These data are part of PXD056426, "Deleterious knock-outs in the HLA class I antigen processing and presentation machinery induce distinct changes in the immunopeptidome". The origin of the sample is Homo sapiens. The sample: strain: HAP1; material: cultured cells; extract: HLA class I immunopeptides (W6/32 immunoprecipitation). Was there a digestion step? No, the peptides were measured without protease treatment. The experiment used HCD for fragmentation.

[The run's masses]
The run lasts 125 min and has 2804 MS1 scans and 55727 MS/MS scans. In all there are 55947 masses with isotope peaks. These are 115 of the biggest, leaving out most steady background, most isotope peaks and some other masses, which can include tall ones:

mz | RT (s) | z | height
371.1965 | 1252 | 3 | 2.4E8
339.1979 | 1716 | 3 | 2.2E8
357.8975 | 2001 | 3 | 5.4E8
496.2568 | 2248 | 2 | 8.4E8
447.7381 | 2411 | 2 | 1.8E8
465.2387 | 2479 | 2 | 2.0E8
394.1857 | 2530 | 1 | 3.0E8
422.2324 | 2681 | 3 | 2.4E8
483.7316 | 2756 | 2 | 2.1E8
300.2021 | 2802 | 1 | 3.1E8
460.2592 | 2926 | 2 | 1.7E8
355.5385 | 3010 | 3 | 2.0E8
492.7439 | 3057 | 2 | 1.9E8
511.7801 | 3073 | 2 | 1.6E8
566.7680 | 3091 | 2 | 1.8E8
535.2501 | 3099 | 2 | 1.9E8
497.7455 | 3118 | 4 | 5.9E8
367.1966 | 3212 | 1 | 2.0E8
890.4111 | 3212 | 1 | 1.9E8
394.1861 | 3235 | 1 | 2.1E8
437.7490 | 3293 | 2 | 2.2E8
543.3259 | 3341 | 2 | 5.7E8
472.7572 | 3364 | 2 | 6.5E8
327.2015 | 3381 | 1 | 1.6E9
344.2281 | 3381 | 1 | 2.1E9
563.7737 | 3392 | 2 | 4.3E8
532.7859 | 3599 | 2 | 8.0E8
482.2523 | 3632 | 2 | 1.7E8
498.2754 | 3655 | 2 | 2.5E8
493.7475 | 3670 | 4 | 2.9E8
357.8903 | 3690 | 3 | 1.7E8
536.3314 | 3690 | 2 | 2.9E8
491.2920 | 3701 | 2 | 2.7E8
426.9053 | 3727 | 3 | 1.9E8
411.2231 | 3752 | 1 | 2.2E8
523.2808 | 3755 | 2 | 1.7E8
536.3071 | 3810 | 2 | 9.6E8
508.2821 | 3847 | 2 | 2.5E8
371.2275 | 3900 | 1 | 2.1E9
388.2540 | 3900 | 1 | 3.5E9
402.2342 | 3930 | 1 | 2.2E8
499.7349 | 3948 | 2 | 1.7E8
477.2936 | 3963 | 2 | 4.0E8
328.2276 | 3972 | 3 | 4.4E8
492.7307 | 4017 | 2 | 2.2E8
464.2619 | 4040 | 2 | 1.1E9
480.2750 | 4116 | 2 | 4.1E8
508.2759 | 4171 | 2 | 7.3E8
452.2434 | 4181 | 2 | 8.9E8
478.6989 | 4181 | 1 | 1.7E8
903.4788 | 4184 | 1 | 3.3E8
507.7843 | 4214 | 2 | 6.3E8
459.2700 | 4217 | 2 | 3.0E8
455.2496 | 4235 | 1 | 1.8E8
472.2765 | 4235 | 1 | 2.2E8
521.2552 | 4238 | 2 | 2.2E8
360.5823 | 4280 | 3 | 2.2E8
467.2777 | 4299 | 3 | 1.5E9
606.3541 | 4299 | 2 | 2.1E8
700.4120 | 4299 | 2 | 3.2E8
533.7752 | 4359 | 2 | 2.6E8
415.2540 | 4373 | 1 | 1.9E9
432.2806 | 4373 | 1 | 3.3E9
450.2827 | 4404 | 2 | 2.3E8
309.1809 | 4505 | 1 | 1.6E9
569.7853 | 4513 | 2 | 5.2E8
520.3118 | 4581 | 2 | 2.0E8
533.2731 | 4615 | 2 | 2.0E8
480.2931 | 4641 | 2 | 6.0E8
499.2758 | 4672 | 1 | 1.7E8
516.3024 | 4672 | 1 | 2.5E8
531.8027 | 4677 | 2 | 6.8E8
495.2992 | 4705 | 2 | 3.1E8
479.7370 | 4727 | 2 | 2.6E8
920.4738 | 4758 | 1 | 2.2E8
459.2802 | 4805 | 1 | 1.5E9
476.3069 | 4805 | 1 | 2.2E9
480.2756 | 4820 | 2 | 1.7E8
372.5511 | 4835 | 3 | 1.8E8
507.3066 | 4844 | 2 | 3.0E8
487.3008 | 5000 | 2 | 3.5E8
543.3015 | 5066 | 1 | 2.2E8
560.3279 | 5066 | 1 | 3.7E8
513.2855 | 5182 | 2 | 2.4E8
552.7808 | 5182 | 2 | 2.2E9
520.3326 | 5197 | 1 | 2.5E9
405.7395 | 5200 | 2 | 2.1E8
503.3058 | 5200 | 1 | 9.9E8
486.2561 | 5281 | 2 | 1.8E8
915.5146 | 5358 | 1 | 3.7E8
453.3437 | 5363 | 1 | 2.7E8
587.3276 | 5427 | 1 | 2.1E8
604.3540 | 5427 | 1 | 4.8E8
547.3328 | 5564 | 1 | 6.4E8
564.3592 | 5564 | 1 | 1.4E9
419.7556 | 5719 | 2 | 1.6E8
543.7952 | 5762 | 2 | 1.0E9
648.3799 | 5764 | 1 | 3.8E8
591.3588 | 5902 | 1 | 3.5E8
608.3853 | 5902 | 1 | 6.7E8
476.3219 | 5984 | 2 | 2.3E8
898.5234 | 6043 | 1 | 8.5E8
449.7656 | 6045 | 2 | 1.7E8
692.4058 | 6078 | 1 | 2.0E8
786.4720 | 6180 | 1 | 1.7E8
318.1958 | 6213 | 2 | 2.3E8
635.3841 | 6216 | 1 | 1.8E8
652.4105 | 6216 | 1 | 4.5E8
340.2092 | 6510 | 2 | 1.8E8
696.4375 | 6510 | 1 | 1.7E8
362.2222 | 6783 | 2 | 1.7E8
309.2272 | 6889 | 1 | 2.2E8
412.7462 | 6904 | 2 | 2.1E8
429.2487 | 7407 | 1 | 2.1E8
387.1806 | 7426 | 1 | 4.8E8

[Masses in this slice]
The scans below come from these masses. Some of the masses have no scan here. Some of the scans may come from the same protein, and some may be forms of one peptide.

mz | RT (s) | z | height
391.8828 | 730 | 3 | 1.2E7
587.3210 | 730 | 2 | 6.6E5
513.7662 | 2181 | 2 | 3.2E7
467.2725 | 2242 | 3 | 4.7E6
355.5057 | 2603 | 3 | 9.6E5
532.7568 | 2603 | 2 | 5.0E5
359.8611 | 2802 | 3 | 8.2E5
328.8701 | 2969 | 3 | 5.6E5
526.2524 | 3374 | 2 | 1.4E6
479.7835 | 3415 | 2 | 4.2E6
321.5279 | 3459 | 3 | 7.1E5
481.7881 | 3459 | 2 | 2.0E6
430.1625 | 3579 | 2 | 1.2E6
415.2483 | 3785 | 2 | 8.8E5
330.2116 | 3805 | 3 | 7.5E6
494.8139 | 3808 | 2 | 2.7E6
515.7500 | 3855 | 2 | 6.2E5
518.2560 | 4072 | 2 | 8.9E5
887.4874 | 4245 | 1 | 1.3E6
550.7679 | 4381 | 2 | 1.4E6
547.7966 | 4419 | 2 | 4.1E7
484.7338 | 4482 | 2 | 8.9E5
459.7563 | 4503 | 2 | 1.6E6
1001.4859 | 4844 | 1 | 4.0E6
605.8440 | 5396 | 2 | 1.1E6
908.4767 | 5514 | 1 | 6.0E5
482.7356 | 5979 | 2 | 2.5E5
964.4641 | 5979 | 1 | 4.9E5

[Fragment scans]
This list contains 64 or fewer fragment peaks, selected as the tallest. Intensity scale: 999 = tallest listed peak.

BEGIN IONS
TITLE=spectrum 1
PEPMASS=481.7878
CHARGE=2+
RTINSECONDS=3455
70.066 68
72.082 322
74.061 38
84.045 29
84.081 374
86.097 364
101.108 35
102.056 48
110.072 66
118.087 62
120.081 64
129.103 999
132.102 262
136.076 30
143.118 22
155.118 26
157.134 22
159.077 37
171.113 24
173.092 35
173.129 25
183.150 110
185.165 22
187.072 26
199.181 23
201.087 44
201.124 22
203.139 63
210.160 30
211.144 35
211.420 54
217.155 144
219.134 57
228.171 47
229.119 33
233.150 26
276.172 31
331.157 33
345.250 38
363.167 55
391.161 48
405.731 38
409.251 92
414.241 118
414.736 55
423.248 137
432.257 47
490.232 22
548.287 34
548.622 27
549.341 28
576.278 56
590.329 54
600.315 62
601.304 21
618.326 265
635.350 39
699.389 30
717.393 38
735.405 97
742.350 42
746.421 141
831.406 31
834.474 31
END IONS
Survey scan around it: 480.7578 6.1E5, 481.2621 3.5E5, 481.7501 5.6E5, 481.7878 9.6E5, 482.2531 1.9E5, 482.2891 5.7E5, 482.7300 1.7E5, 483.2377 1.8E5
Assigned peaks:
- 72.08: immonium V
- 84.08: immonium K-17
- 101.11: a1
- 118.09: y1
- 120.08: immonium F
- 210.16: b2-18
- 211.14: b2-17
- 217.16: y2
- 228.17: b2
- 345.25: y3
- 391.16: internal ADGF
- 414.74: b8-17^2
- 423.25: b8^2
- 549.34: y5
- 590.33: a6
- 600.32: b6-18
- 601.30: b6-17
- 618.33: b6
- 717.39: y7-18
- 735.41: y7
- 746.42: b7
- 834.47: y8
Peptide: KVADGFKVV (almost certain)
Protein: GMP synthase [glutamine-hydrolyzing] (GMPS, P49915)

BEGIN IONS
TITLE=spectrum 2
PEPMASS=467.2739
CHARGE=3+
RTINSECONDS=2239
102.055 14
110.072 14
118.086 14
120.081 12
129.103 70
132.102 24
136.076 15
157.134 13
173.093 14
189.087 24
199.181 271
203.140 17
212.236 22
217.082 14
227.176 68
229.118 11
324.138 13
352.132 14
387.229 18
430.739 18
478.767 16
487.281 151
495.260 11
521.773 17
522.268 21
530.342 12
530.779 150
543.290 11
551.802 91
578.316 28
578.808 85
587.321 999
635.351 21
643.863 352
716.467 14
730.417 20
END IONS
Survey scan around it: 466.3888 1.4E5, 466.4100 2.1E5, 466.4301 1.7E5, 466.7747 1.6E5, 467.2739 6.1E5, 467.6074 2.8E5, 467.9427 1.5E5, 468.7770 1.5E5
Assigned peaks:
- 102.06: immonium E
- 132.10: y1
- 189.09: internal ES-28
- 199.18: a2
- 217.08: internal ES
- 227.18: b2
- 478.77: y8-17^2
- 487.28: y8^2
- 530.34: y4
- 543.29: y9-17^2
- 551.80: y9^2
- 578.32: y10-18^2
- 578.81: y10-17^2
- 587.32: y10^2
- 635.35: y11-17^2
- 643.86: y11^2
- 730.42: y6
Peptide: LLAESRAEKNRL (almost certain)
Protein: Sulfhydryl oxidase 1 (QSOX1, O00391)

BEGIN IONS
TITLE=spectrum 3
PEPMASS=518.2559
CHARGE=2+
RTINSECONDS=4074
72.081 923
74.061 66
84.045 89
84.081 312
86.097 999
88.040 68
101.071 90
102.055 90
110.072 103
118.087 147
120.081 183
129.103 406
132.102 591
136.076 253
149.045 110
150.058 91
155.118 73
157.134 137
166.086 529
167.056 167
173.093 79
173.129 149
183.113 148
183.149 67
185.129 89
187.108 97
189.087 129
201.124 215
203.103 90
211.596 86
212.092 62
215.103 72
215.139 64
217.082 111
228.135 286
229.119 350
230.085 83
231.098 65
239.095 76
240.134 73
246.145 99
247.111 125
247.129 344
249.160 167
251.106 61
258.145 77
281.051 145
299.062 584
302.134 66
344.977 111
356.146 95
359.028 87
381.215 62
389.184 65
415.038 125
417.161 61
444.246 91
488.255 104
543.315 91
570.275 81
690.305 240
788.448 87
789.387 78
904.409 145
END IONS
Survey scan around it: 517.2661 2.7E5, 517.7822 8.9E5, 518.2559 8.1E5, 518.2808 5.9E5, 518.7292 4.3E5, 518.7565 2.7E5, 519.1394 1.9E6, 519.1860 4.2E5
Assigned peaks:
- 72.08: immonium V
- 84.05: immonium E-18
- 84.08: immonium K-17
- 86.10: immonium L/I
- 88.04: immonium D
- 102.06: immonium E
- 132.10: y1
- 229.12: y2-18
- 240.13: b2-18
- 247.13: y2
- 258.15: b2
- 302.13: internal VSD
- 389.18: b3
- 417.16: internal SDVD
- 488.26: b4
- 789.39: b7
- 904.41: b8
Peptide: KEMVSDVDL (almost certain)
Protein: Leucine-rich repeat-containing protein 40 (LRRC40, Q9H9A6)

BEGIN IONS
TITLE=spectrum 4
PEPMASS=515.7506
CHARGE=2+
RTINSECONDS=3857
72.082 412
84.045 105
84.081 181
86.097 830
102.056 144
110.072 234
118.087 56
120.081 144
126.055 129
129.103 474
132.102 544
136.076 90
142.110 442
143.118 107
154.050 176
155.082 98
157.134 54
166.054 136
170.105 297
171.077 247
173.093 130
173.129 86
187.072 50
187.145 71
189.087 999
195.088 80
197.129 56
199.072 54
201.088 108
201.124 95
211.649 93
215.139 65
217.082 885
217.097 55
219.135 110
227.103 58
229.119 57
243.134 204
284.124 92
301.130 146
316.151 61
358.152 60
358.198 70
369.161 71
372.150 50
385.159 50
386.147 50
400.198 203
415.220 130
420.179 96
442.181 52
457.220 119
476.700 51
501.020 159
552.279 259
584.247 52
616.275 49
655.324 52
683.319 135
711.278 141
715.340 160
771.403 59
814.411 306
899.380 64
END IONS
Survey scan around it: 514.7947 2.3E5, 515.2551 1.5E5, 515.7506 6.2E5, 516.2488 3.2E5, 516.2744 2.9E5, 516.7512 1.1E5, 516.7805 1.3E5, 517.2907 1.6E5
Assigned peaks:
- 72.08: immonium V
- 84.05: immonium E-18
- 86.10: immonium L/I
- 102.06: immonium E
- 110.07: immonium H
- 132.10: y1
- 136.08: immonium Y
- 155.08: internal GP
- 189.09: a2
- 195.09: internal HG
- 199.07: b2-18
- 201.12: internal EV-28
- 217.08: b2
- 227.10: internal PE
- 229.12: internal EV
- 243.13: y2-18
- 284.12: internal GPE
- 301.13: internal YH
- 316.15: b3
- 358.15: internal YHG
- 358.20: y3
- 400.20: internal VYH
- 415.22: y4
- 457.22: internal VYHG
- 552.28: y5
- 616.28: b5
- 715.34: y6
- 814.41: y7
Peptide: SEVYHGPEL (highly likely)
Protein: Fibronectin type III domain-containing protein 3B (FNDC3B, Q53EP0)

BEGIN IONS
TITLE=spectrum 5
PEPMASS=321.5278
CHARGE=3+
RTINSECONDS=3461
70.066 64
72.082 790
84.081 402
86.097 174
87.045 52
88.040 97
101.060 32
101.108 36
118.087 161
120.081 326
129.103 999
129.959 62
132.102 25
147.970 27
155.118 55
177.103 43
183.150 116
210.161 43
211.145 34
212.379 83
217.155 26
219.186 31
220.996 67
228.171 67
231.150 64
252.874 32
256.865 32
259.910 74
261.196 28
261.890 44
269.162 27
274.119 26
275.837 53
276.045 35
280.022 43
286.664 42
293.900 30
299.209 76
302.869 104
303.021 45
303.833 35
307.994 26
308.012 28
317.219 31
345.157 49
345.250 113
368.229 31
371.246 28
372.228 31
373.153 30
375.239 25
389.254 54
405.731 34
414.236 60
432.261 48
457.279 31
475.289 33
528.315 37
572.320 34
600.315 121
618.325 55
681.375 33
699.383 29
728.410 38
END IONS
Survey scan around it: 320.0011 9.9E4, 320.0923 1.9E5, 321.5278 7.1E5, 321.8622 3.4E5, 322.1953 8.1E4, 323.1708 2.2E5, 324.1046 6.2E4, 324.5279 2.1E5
The same neutral mass as scan 1, at another charge and at about the same time. Recurring here: scan 1's b2, b6, y1, y2 and y3.
Assigned peaks:
- 72.08: immonium V
- 84.08: immonium K-17
- 88.04: immonium D
- 101.11: a1
- 118.09: y1
- 120.08: immonium F
- 210.16: b2-18
- 211.15: b2-17
- 217.16: y2
- 228.17: b2
- 299.21: b3
- 345.25: y3
- 375.24: internal FKV
- 414.24: b4
- 432.26: internal GFKV
- 475.29: y4-17
- 600.32: b6-18
- 618.33: b6
- 728.41: b7-18
Peptide: KVADGFKVV (almost certain)
Protein: GMP synthase [glutamine-hydrolyzing] (GMPS, P49915)

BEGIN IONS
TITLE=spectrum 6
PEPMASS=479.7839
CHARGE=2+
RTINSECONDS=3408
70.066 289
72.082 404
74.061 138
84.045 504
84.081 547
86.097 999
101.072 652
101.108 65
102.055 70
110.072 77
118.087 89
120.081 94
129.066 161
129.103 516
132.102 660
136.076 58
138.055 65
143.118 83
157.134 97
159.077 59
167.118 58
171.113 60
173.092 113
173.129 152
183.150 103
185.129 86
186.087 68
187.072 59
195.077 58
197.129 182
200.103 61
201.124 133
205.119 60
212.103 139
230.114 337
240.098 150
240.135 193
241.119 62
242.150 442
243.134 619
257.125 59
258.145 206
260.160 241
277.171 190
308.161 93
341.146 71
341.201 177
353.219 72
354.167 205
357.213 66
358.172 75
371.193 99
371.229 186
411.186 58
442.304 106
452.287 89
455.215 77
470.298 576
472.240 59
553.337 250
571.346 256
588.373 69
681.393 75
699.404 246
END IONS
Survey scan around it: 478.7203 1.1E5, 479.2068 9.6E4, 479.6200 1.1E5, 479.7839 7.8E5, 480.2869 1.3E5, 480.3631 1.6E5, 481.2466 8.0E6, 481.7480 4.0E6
Assigned peaks:
- 72.08: immonium V
- 74.06: immonium T
- 84.05: immonium E-18
- 84.08: immonium K-17
- 86.10: immonium L/I
- 101.07: immonium Q
- 101.11: a1
- 102.06: immonium E
- 132.10: y1
- 173.13: internal VT-28
- 201.12: internal VT
- 212.10: internal TQ-18
- 230.11: internal TQ
- 240.14: b2-18
- 241.12: b2-17
- 242.15: y2-18
- 243.13: y2-17
- 257.13: internal QQ
- 258.15: b2
- 260.16: y2
- 277.17: b5-18^2
- 341.20: b6-18^2
- 353.22: b3-18
- 358.17: internal TQQ
- 371.19: y3-17
- 371.23: b3
- 442.30: a4
- 452.29: b4-18
- 470.30: b4
- 472.24: y4-17
- 553.34: b5-18
- 571.35: b5
- 681.39: b6-18
- 699.40: b6
Peptide: KELVTQQL (almost certain)
Protein: Protein S100-A13 (S100A13, Q99584)

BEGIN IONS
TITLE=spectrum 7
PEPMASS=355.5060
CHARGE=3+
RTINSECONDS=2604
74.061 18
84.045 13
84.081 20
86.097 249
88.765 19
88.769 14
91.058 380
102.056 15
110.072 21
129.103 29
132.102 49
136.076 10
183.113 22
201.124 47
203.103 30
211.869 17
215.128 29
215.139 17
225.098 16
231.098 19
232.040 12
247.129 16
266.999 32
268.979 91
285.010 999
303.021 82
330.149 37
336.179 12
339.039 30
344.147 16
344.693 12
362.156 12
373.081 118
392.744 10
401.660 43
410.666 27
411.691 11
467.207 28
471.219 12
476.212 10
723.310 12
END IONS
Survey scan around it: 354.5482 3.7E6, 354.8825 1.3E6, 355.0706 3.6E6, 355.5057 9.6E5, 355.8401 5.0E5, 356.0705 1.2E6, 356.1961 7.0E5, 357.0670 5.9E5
Assigned peaks:
- 84.05: immonium E-18
- 86.10: immonium L/I
- 102.06: immonium E
- 110.07: immonium H
- 132.10: y1
- 215.14: a2
- 247.13: y2
- 362.16: y6^2
- 411.69: y7^2
- 467.21: b8^2
- 471.22: y4
- 476.21: y8^2
- 723.31: y6
Peptide: IEVDHSHDL (almost certain)
Protein: Phosphorylated adapter RNA export protein (PHAX, Q9H814)

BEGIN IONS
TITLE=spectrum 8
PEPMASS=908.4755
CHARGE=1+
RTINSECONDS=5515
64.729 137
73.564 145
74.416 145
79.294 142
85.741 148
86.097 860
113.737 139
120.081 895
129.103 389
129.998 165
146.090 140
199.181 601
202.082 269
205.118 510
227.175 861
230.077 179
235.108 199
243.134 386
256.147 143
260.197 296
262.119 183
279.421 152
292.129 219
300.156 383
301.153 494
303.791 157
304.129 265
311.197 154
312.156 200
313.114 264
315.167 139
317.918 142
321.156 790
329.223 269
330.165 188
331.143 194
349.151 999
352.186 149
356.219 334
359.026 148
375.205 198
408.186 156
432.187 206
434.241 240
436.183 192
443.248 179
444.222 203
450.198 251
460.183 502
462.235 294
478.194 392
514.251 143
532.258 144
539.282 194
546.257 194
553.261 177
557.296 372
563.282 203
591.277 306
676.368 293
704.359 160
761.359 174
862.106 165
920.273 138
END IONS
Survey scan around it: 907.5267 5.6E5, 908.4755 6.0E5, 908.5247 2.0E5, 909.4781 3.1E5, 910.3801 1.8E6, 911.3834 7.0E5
Assigned peaks:
- 86.10: immonium L/I
- 120.08: immonium F
- 199.18: a2
- 202.08: internal SGG
- 205.12: y2
- 227.18: b2
- 262.12: internal GGF
- 292.13: internal GFS
- 312.16: internal LES-18
- 330.17: internal LES
- 349.15: internal SGGF
- 352.19: y3
- 356.22: b3
- 443.25: b4
- 539.28: b6-18
- 553.26: y6
- 557.30: b6
- 676.37: a7
- 704.36: b7
Peptide: ILESGGFSV (highly likely)
Protein: Reticulophagy regulator 2 (RETREG2, Q8NC44)

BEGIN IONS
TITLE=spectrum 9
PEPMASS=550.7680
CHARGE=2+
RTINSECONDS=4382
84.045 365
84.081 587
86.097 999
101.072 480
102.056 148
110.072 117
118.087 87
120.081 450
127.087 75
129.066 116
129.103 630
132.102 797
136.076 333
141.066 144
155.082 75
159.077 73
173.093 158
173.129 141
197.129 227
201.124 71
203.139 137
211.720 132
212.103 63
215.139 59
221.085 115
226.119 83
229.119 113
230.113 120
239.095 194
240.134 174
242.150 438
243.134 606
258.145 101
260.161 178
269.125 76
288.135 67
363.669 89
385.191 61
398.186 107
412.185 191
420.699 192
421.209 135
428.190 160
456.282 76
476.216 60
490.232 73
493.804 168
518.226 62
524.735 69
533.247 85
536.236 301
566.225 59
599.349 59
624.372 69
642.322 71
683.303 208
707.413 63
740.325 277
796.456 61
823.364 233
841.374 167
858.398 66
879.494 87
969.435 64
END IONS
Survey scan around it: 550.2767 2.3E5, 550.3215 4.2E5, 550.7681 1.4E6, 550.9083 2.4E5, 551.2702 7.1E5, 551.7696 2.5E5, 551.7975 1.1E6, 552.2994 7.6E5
Assigned peaks:
- 84.05: immonium E-18
- 84.08: immonium K-17
- 86.10: immonium L/I
- 101.07: immonium Q
- 102.06: immonium E
- 120.08: immonium F
- 132.10: y1
- 136.08: immonium Y
- 141.07: internal GT-18
- 159.08: internal GT
- 212.10: internal TQ-18
- 230.11: internal TQ
- 240.13: b2-18
- 242.15: y2-18
- 243.13: y2-17
- 258.15: b2
- 260.16: y2
- 412.19: b7-18^2
- 421.21: b3
- 476.22: b8-18^2
- 518.23: b4-18
- 536.24: b4
- 683.30: b5
- 740.33: b6
- 823.36: b7-18
- 841.37: b7
- 969.44: b8
Peptide: KEYDFGTQL (almost certain)
Protein: E3 ubiquitin-protein ligase RNF220 (RNF220, Q5VTB9)

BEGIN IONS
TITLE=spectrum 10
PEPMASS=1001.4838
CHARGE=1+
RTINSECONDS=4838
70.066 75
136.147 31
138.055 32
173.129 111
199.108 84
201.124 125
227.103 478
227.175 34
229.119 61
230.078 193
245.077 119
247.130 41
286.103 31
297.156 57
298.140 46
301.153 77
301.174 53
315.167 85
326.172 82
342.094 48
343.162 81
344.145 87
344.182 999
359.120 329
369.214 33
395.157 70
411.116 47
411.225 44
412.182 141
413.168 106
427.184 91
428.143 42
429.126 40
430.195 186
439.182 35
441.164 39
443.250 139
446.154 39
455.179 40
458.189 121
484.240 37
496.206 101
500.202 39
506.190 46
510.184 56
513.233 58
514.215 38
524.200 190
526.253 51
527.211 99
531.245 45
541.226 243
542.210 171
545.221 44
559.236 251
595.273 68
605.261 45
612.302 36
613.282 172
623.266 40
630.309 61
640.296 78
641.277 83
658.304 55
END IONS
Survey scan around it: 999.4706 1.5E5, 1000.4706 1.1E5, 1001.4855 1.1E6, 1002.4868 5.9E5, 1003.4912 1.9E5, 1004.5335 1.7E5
Assigned peaks:
- 70.07: immonium P
- 173.13: a2
- 199.11: internal PE-28
- 201.12: b2
- 227.10: internal PE
- 229.12: y2-18
- 230.08: internal ND
- 245.08: internal DE
- 247.13: y2
- 315.17: b3
- 326.17: y3-18
- 343.16: internal LND
- 344.15: internal DEV
- 344.18: y3
- 359.12: internal NDE
- 412.18: b4-18
- 413.17: b4-17
- 430.20: b4
- 443.25: y4
- 458.19: internal NDEV
- 531.25: a5
- 541.23: b5-18
- 542.21: b5-17
- 559.24: b5
- 630.31: a6
- 640.30: b6-18
- 641.28: b6-17
- 658.30: b6
Peptide: SLNDEVPEV (almost certain)
Protein: Dynein axonemal assembly factor 5 (DNAAF5, Q86Y56)

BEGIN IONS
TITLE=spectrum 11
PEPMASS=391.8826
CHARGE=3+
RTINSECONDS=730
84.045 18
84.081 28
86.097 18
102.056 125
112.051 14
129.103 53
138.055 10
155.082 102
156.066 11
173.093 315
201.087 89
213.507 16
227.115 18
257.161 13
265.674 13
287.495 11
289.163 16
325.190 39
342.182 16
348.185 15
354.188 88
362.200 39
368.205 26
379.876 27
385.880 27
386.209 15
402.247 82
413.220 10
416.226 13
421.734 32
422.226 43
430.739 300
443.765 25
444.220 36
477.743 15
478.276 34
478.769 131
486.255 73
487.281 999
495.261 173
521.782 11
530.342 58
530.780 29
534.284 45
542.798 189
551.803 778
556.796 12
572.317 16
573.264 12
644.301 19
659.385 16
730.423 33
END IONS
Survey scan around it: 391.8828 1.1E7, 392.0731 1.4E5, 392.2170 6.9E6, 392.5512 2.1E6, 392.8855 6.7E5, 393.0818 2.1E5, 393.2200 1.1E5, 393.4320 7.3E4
Compared with scan 2, the neutral mass is about 226.17 Da lighter. Recurring here: scan 2's y4, y6, y8^2 and y9^2.
Assigned peaks:
- 84.05: immonium E-18
- 84.08: immonium K-17
- 86.10: immonium L/I
- 102.06: immonium E
- 173.09: a2
- 201.09: b2
- 257.16: y4-17^2
- 265.67: y4^2
- 325.19: y8^3
- 368.21: y9^3
- 385.88: p-18^3
- 386.21: p-17^3
- 402.25: y3
- 416.23: a4
- 443.77: y7^2
- 444.22: b4
- 478.28: y8-18^2
- 478.77: y8-17^2
- 487.28: y8^2
- 530.34: y4
- 542.80: y9-18^2
- 551.80: y9^2
- 644.30: b6
- 659.39: y5
- 730.42: y6
Peptide: AESRAEKNRL (almost certain)
Protein: Sulfhydryl oxidase 1 (QSOX1, O00391)

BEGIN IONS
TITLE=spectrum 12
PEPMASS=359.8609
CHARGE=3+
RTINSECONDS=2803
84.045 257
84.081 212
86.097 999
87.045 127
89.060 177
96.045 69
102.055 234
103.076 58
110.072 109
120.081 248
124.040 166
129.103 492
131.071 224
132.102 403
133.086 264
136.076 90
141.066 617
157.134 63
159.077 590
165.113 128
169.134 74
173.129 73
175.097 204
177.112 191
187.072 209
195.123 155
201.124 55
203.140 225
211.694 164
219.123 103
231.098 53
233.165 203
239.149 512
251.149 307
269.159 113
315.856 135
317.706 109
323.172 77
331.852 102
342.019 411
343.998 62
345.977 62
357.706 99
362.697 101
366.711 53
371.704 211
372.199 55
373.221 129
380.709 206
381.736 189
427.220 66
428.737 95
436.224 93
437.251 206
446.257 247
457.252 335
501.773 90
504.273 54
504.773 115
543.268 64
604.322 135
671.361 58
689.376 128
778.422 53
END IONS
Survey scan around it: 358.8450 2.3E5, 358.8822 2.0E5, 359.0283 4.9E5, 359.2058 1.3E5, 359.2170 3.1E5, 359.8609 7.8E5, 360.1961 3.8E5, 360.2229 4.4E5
Assigned peaks:
- 84.05: immonium E-18
- 84.08: immonium K-17
- 86.10: immonium L/I
- 102.06: immonium E
- 120.08: immonium F
- 132.10: y1
- 159.08: a2
- 187.07: b2
- 203.14: y2
- 317.71: y5^2
- 373.22: y6-17^2
- 381.74: y6^2
- 437.25: y7-18^2
- 446.26: y7^2
- 501.77: y8-18^2
Peptide: GEEQRFKAL (almost certain)
Protein: Rho GTPase-activating protein 35 (ARHGAP35, Q9NRY4)

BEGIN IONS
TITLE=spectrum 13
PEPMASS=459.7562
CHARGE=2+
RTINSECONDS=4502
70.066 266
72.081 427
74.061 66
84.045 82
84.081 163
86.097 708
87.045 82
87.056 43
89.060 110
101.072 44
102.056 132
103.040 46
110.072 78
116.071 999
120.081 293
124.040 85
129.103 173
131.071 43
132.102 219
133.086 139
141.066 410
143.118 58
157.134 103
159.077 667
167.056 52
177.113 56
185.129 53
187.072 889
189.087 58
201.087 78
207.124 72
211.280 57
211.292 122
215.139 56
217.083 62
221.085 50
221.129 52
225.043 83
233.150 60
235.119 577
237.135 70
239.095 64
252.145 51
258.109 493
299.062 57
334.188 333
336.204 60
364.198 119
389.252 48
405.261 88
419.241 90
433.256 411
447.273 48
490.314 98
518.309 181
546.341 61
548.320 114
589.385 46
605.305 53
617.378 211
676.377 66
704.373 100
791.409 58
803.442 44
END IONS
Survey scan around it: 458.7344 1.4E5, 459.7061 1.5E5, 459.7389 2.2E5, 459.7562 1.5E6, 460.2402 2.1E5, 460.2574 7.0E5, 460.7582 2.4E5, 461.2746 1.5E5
Assigned peaks:
- 70.07: immonium P
- 72.08: immonium V
- 84.05: immonium E-18
- 86.10: immonium L/I
- 102.06: immonium E
- 110.07: immonium H
- 116.07: y1
- 157.13: internal AL-28
- 159.08: a2
- 185.13: internal AL
- 187.07: b2
- 201.09: internal EA
- 207.12: internal PH-28
- 215.14: y2
- 235.12: internal PH
- 237.14: internal HV
- 258.11: b3
- 334.19: internal PHV
- 336.20: internal HVV
- 419.24: internal ALPH
- 433.26: y4-18
- 447.27: internal LPHV
- 548.32: y5
- 605.31: b6
- 676.38: a7
- 704.37: b7
- 803.44: b8
Peptide: GEALPHVVP (almost certain)
Protein: Dynein axonemal assembly factor 5 (DNAAF5, Q86Y56)

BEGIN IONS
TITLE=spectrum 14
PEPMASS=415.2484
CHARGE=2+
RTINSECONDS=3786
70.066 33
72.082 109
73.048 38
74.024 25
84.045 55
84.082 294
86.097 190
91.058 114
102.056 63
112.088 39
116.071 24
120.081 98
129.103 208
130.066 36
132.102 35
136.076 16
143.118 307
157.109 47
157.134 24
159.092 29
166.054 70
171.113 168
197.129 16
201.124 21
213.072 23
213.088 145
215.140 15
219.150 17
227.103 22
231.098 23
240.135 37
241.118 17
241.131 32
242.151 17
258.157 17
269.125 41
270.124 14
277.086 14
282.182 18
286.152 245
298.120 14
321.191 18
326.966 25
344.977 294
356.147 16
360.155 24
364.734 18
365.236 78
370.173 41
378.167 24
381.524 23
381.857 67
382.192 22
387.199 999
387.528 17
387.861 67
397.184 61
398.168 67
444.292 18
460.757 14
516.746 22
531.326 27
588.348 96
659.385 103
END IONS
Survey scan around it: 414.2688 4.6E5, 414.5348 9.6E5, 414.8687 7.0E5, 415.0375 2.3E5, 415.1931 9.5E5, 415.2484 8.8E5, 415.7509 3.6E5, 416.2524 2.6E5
Assigned peaks:
- 72.08: immonium V
- 86.10: immonium L/I
- 112.09: immonium R-17
- 132.10: y1
- 143.12: a2
- 171.11: b2
- 242.15: b3
- 321.19: b7^2
- 444.29: y4
- 531.33: y5
- 588.35: y6
- 659.39: y7
Peptide: GLAGSVRGL (highly likely)
Protein: WD repeat-containing protein 74 (WDR74, Q6RFH5)

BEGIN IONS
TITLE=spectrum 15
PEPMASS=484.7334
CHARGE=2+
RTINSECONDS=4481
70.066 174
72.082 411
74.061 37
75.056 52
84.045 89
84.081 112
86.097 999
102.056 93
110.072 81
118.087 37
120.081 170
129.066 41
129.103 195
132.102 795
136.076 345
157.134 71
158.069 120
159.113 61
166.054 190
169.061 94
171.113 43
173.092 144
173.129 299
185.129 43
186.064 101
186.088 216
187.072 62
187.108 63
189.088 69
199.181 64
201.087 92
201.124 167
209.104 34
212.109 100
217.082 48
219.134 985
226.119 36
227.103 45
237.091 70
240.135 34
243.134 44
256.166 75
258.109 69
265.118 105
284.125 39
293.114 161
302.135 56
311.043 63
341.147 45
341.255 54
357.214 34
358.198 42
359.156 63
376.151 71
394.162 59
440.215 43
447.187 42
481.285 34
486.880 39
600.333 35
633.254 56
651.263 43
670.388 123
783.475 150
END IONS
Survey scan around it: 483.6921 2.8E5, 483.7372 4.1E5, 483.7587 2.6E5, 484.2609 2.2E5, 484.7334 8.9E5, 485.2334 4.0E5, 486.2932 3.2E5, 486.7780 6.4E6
Assigned peaks:
- 72.08: immonium V
- 74.06: immonium T
- 84.05: immonium E-18
- 86.10: immonium L/I
- 102.06: immonium E
- 132.10: y1
- 136.08: immonium Y
- 159.11: internal VS-28
- 169.06: internal EG-18
- 173.09: internal TA
- 187.07: internal EG
- 187.11: internal VS
- 201.09: internal AE
- 201.12: y2-18
- 219.13: y2
- 258.11: internal AEG
- 265.12: a2
- 284.13: internal ETA-18
- 293.11: b2
- 302.14: internal ETA
- 357.21: y4-18
- 359.16: internal TAEG
- 376.15: b3-18
- 394.16: b3
- 447.19: b4-18
- 633.25: b6-18
- 651.26: b6
Peptide: YETAEGVSL (almost certain)
Protein: Transcription factor RFX3 (RFX3, P48380) (or a close relative)

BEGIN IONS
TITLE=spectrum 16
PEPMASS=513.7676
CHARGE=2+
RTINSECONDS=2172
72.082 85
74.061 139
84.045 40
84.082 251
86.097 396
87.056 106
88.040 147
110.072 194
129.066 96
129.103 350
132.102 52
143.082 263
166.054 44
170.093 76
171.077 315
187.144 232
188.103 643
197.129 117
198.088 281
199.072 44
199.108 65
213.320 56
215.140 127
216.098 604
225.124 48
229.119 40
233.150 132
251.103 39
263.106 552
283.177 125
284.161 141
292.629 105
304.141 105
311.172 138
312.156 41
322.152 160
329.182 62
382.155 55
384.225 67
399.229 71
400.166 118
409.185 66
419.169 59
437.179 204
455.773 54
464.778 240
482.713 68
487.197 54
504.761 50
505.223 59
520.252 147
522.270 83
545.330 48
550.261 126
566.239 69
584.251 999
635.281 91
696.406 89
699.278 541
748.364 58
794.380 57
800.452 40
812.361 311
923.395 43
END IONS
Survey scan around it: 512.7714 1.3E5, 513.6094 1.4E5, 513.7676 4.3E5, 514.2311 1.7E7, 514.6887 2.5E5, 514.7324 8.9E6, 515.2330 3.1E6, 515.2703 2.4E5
Assigned peaks: none
Peptide: no peptide assigned

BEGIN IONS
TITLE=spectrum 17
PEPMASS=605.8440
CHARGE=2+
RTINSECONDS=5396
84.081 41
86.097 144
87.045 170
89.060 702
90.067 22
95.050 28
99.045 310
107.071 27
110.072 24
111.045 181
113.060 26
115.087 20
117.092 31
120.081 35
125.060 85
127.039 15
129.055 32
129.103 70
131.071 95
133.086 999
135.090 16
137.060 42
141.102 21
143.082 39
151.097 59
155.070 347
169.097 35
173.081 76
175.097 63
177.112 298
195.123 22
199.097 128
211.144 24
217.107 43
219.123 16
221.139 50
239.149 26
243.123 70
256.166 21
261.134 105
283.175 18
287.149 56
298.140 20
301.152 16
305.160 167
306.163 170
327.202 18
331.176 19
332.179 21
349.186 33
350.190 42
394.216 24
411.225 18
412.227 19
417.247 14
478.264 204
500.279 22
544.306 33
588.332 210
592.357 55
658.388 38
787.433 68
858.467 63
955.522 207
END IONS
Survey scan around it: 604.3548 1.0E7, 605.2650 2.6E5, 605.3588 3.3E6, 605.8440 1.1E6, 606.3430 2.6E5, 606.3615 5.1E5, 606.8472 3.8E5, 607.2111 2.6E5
Assigned peaks:
- 86.10: immonium L/I
- 115.09: a2
- 143.08: b2
- 256.17: b3
- 394.22: y6^2
- 417.25: y3
- 478.26: y8^2
- 658.39: y5
- 787.43: y6
- 858.47: y7
- 955.52: y8
Peptide: AALPAELQREL (highly likely)
Protein: DNA repair protein REV1 (REV1, Q9UBZ9)

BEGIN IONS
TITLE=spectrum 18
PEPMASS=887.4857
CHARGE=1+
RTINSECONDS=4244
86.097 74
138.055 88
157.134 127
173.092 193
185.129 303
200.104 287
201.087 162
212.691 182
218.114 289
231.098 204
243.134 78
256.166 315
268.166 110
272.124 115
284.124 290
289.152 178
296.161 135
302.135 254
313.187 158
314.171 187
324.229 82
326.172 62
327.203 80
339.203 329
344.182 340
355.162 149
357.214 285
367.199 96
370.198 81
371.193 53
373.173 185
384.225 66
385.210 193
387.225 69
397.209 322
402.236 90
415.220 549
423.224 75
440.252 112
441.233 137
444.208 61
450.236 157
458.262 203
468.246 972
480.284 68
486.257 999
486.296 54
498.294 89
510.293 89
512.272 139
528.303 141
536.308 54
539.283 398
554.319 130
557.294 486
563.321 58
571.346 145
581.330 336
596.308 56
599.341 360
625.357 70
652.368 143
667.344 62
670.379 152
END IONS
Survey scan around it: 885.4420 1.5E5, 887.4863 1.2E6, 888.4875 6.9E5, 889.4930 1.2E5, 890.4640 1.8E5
Assigned peaks:
- 86.10: immonium L/I
- 157.13: a2
- 173.09: internal AT
- 185.13: b2
- 200.10: y2-18
- 218.11: y2
- 231.10: internal TE
- 243.13: internal EL
- 256.17: b3
- 284.12: internal ATE-18
- 289.15: y3
- 296.16: internal ELA-18
- 302.14: internal ATE
- 313.19: internal LAQ
- 314.17: internal ELA
- 326.17: internal TEL-18
- 339.20: b4-18
- 344.18: internal TEL
- 357.21: b4
- 384.23: y4-18
- 385.21: y4-17
- 402.24: y4
- 415.22: internal IATE
- 458.26: a5
- 468.25: b5-18
- 486.26: b5
- 571.35: a6
- 581.33: b6-18
- 599.34: b6
- 652.37: b7-18
- 670.38: b7
Peptide: AIATELAQA (almost certain)
Protein: Dynein axonemal assembly factor 5 (DNAAF5, Q86Y56)

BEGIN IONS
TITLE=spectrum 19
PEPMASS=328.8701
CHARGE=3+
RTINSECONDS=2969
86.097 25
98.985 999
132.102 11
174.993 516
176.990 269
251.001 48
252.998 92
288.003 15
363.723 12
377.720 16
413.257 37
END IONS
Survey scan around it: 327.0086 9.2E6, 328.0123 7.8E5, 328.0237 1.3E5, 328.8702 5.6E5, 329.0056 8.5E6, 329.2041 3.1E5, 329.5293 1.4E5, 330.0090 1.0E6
Assigned peaks:
- 86.10: immonium L/I
- 132.10: y1
- 377.72: b7^2
Peptide: REALRGAVL (highly likely)
Protein: E3 ubiquitin-protein ligase RNF220 (RNF220, Q5VTB9)

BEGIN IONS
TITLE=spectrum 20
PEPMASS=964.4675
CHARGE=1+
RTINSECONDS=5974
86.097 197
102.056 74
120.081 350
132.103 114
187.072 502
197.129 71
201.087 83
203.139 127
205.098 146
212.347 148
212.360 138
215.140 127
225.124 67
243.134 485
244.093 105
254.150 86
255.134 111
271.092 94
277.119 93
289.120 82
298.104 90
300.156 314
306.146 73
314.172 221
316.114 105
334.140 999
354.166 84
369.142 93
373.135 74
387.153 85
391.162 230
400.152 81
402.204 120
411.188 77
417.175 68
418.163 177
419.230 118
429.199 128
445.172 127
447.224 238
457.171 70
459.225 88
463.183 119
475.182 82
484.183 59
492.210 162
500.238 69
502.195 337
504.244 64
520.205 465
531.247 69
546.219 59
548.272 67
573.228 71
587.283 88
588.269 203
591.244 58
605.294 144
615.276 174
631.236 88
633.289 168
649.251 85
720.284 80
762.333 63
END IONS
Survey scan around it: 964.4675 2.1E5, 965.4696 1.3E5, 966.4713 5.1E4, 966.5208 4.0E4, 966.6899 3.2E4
Assigned peaks:
- 86.10: immonium L/I
- 102.06: immonium E
- 120.08: immonium F
- 132.10: y1
- 187.07: b2
- 203.14: y2
- 300.16: internal GEI
- 306.15: a3
- 314.17: y3-18
- 334.14: b3
- 391.16: b4
- 429.20: internal GEIE
- 447.22: internal FGEI
- 463.18: internal EFGE
- 492.21: a5
- 502.20: b5-18
- 520.21: b5
- 605.29: a6
- 615.28: b6-18
- 633.29: b6
- 762.33: b7
Peptide: GEFGEIEAI (almost certain)
Protein: Heterogeneous nuclear ribonucleoprotein A/B (HNRNPAB, Q99729)

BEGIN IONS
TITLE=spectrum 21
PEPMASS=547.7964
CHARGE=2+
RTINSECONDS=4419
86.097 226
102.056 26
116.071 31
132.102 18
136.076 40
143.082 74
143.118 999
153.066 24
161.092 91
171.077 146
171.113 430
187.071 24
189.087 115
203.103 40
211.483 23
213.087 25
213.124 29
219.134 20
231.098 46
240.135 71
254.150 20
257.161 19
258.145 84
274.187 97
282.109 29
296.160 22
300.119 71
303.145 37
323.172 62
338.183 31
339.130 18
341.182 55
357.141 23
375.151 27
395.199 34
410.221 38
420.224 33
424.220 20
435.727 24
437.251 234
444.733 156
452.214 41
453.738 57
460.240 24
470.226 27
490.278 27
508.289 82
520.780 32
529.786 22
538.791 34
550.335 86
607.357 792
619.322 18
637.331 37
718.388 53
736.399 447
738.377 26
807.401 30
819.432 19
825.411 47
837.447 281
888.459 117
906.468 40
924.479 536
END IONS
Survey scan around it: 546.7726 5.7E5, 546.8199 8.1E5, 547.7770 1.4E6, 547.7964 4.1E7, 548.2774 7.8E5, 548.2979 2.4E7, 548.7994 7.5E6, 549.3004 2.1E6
Assigned peaks:
- 86.10: immonium L/I
- 102.06: immonium E
- 136.08: immonium Y
- 143.12: a2
- 161.09: internal ST-28
- 171.08: internal ST-18
- 171.11: b2
- 187.07: internal EG
- 189.09: internal ST
- 203.10: internal TE-28
- 213.09: internal TE-18
- 231.10: internal TE
- 240.14: b3-18
- 257.16: y2-17
- 258.15: b3
- 274.19: y2
- 341.18: b4-18
- 375.15: internal STEG
- 410.22: y7-18^2
- 420.22: y3-17
- 437.25: y3
- 453.74: y8-18^2
- 470.23: b5-18
- 490.28: internal GIYR
- 538.79: p-18^2
- 550.34: y4
- 607.36: y5
- 718.39: y6-18
- 736.40: y6
- 819.43: y7-18
- 837.45: y7
- 906.47: y8-18
- 924.48: y8
Peptide: GLSTEGIYRV (almost certain)
Protein: Rho GTPase-activating protein 35 (ARHGAP35, Q9NRY4)

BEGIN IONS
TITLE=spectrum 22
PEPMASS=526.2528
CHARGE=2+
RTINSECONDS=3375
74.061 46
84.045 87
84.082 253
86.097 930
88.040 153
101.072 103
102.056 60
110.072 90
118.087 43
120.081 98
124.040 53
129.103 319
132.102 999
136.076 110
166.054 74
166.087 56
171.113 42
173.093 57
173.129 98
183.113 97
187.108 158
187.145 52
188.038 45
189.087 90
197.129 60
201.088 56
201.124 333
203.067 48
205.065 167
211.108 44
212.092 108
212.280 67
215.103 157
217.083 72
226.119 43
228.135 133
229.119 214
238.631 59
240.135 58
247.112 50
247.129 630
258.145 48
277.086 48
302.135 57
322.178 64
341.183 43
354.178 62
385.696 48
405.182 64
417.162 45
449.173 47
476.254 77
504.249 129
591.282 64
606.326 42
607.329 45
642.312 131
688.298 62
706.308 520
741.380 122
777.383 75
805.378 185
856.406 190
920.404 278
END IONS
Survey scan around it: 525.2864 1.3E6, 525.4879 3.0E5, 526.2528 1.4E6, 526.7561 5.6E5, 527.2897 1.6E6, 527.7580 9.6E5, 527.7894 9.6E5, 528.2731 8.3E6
Against scan 3, this peptide measures about 15.99 Da heavier. Shared peaks include scan 3's b2, y1 and y2. Moved by the same mass: that scan's b3 to 405.18, b4 to 504.25, b7 to 805.38, b8 to 920.40.
Assigned peaks:
- 84.05: immonium E-18
- 84.08: immonium K-17
- 86.10: immonium L/I
- 88.04: immonium D
- 102.06: immonium E
- 132.10: y1
- 187.11: internal VS
- 203.07: internal SD
- 215.10: internal DV
- 229.12: y2-18
- 240.14: b2-18
- 247.11: internal M[Oxidation]V
- 247.13: y2
- 258.15: b2
- 277.09: internal EM[Oxidation]
- 302.14: internal VSD
- 341.18: b3-64
- 405.18: b3
- 417.16: internal SDVD
- 449.17: internal M[Oxidation]VSD
- 476.25: a4
- 504.25: b4
- 591.28: b5
- 642.31: b6-64
- 688.30: b6-18
- 706.31: b6
- 741.38: b7-64
- 777.38: a7
- 805.38: b7
- 856.41: b8-64
- 920.40: b8
Peptide: KEM[Oxidation]VSDVDL (almost certain)
Protein: Leucine-rich repeat-containing protein 40 (LRRC40, Q9H9A6)

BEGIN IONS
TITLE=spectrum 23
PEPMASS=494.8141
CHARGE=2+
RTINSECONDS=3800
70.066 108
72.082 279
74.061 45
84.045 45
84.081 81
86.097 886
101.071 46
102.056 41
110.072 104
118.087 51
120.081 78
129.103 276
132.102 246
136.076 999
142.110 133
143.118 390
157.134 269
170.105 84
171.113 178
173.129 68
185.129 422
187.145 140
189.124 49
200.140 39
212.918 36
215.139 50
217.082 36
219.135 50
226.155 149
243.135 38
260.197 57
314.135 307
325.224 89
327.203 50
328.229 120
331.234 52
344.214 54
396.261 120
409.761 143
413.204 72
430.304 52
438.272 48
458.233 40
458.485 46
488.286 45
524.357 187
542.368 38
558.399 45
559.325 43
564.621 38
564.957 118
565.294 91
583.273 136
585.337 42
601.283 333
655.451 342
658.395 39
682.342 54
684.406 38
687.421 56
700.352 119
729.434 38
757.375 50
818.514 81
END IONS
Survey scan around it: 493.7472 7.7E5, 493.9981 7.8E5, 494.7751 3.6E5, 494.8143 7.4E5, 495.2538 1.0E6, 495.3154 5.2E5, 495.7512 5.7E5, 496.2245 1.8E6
Assigned peaks:
- 70.07: immonium P
- 72.08: immonium V
- 84.08: immonium K-17
- 86.10: immonium L/I
- 132.10: y1
- 136.08: immonium Y
- 143.12: a2
- 171.11: b2
- 200.14: internal AK
- 226.16: internal PK
- 260.20: y2
- 325.22: internal PKV
- 328.23: y6^2
- 331.23: y3
- 396.26: internal PKVA
- 409.76: y7^2
- 430.30: y4
- 488.29: internal YPKV
- 524.36: internal PKVAK
- 558.40: y5
- 559.33: b5
- 655.45: y6
- 658.40: b6
- 729.43: b7
- 818.51: y7
Peptide: GLYPKVAKI (almost certain)
Protein: ATP-dependent DNA/RNA helicase DHX36 (DHX36, Q9H2U1)

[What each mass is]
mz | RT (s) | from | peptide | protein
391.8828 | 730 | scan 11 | AESRAEKNRL | QSOX1
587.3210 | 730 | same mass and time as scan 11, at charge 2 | AESRAEKNRL | QSOX1
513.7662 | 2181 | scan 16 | unassigned | -
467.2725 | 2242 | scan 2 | LLAESRAEKNRL | QSOX1
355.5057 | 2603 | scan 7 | IEVDHSHDL | PHAX
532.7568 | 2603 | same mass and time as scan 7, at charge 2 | IEVDHSHDL | PHAX
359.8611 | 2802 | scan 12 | GEEQRFKAL | ARHGAP35
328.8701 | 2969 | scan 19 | REALRGAVL | RNF220
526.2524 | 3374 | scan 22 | KEM[Oxidation]VSDVDL | LRRC40
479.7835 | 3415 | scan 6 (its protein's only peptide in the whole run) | KELVTQQL | S100A13 (rests on one peptide)
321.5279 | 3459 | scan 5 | KVADGFKVV | GMPS
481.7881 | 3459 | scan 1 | KVADGFKVV | GMPS
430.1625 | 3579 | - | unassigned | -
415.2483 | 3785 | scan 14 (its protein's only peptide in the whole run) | GLAGSVRGL | WDR74 (rests on one peptide)
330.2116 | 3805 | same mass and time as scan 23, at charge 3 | GLYPKVAKI | DHX36
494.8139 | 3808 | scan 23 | GLYPKVAKI | DHX36
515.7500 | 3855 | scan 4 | SEVYHGPEL | FNDC3B
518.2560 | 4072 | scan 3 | KEMVSDVDL | LRRC40
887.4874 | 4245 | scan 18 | AIATELAQA | DNAAF5
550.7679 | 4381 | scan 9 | KEYDFGTQL | RNF220
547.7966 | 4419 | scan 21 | GLSTEGIYRV | ARHGAP35
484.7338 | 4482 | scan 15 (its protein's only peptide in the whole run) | YETAEGVSL | RFX3 (or a close relative) (rests on one peptide)
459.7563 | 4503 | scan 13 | GEALPHVVP | DNAAF5
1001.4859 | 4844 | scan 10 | SLNDEVPEV | DNAAF5
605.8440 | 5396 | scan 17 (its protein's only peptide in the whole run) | AALPAELQREL | REV1 (rests on one peptide)
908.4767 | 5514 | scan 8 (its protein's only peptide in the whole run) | ILESGGFSV | RETREG2 (rests on one peptide)
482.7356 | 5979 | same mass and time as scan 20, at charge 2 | GEFGEIEAI | HNRNPAB
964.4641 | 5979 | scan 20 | GEFGEIEAI | HNRNPAB

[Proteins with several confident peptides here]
- Scans 2 and 11: 2 peptides of Sulfhydryl oxidase 1 (QSOX1, O00391). These scans cover residues 651-662 of its 747 residues.
- Scans 9 and 19: 2 peptides of E3 ubiquitin-protein ligase RNF220 (RNF220, Q5VTB9). These scans cover residues 161-169 and 428-436 of its 566 residues.
- Scans 10, 13 and 18: 3 peptides of Dynein axonemal assembly factor 5 (DNAAF5, Q86Y56). These scans cover residues 293-301, 474-482 and 599-607 of its 855 residues.
- Scans 12 and 21: 2 peptides of Rho GTPase-activating protein 35 (ARHGAP35, Q9NRY4). These scans cover residues 525-533 and 1276-1285 of its 1499 residues.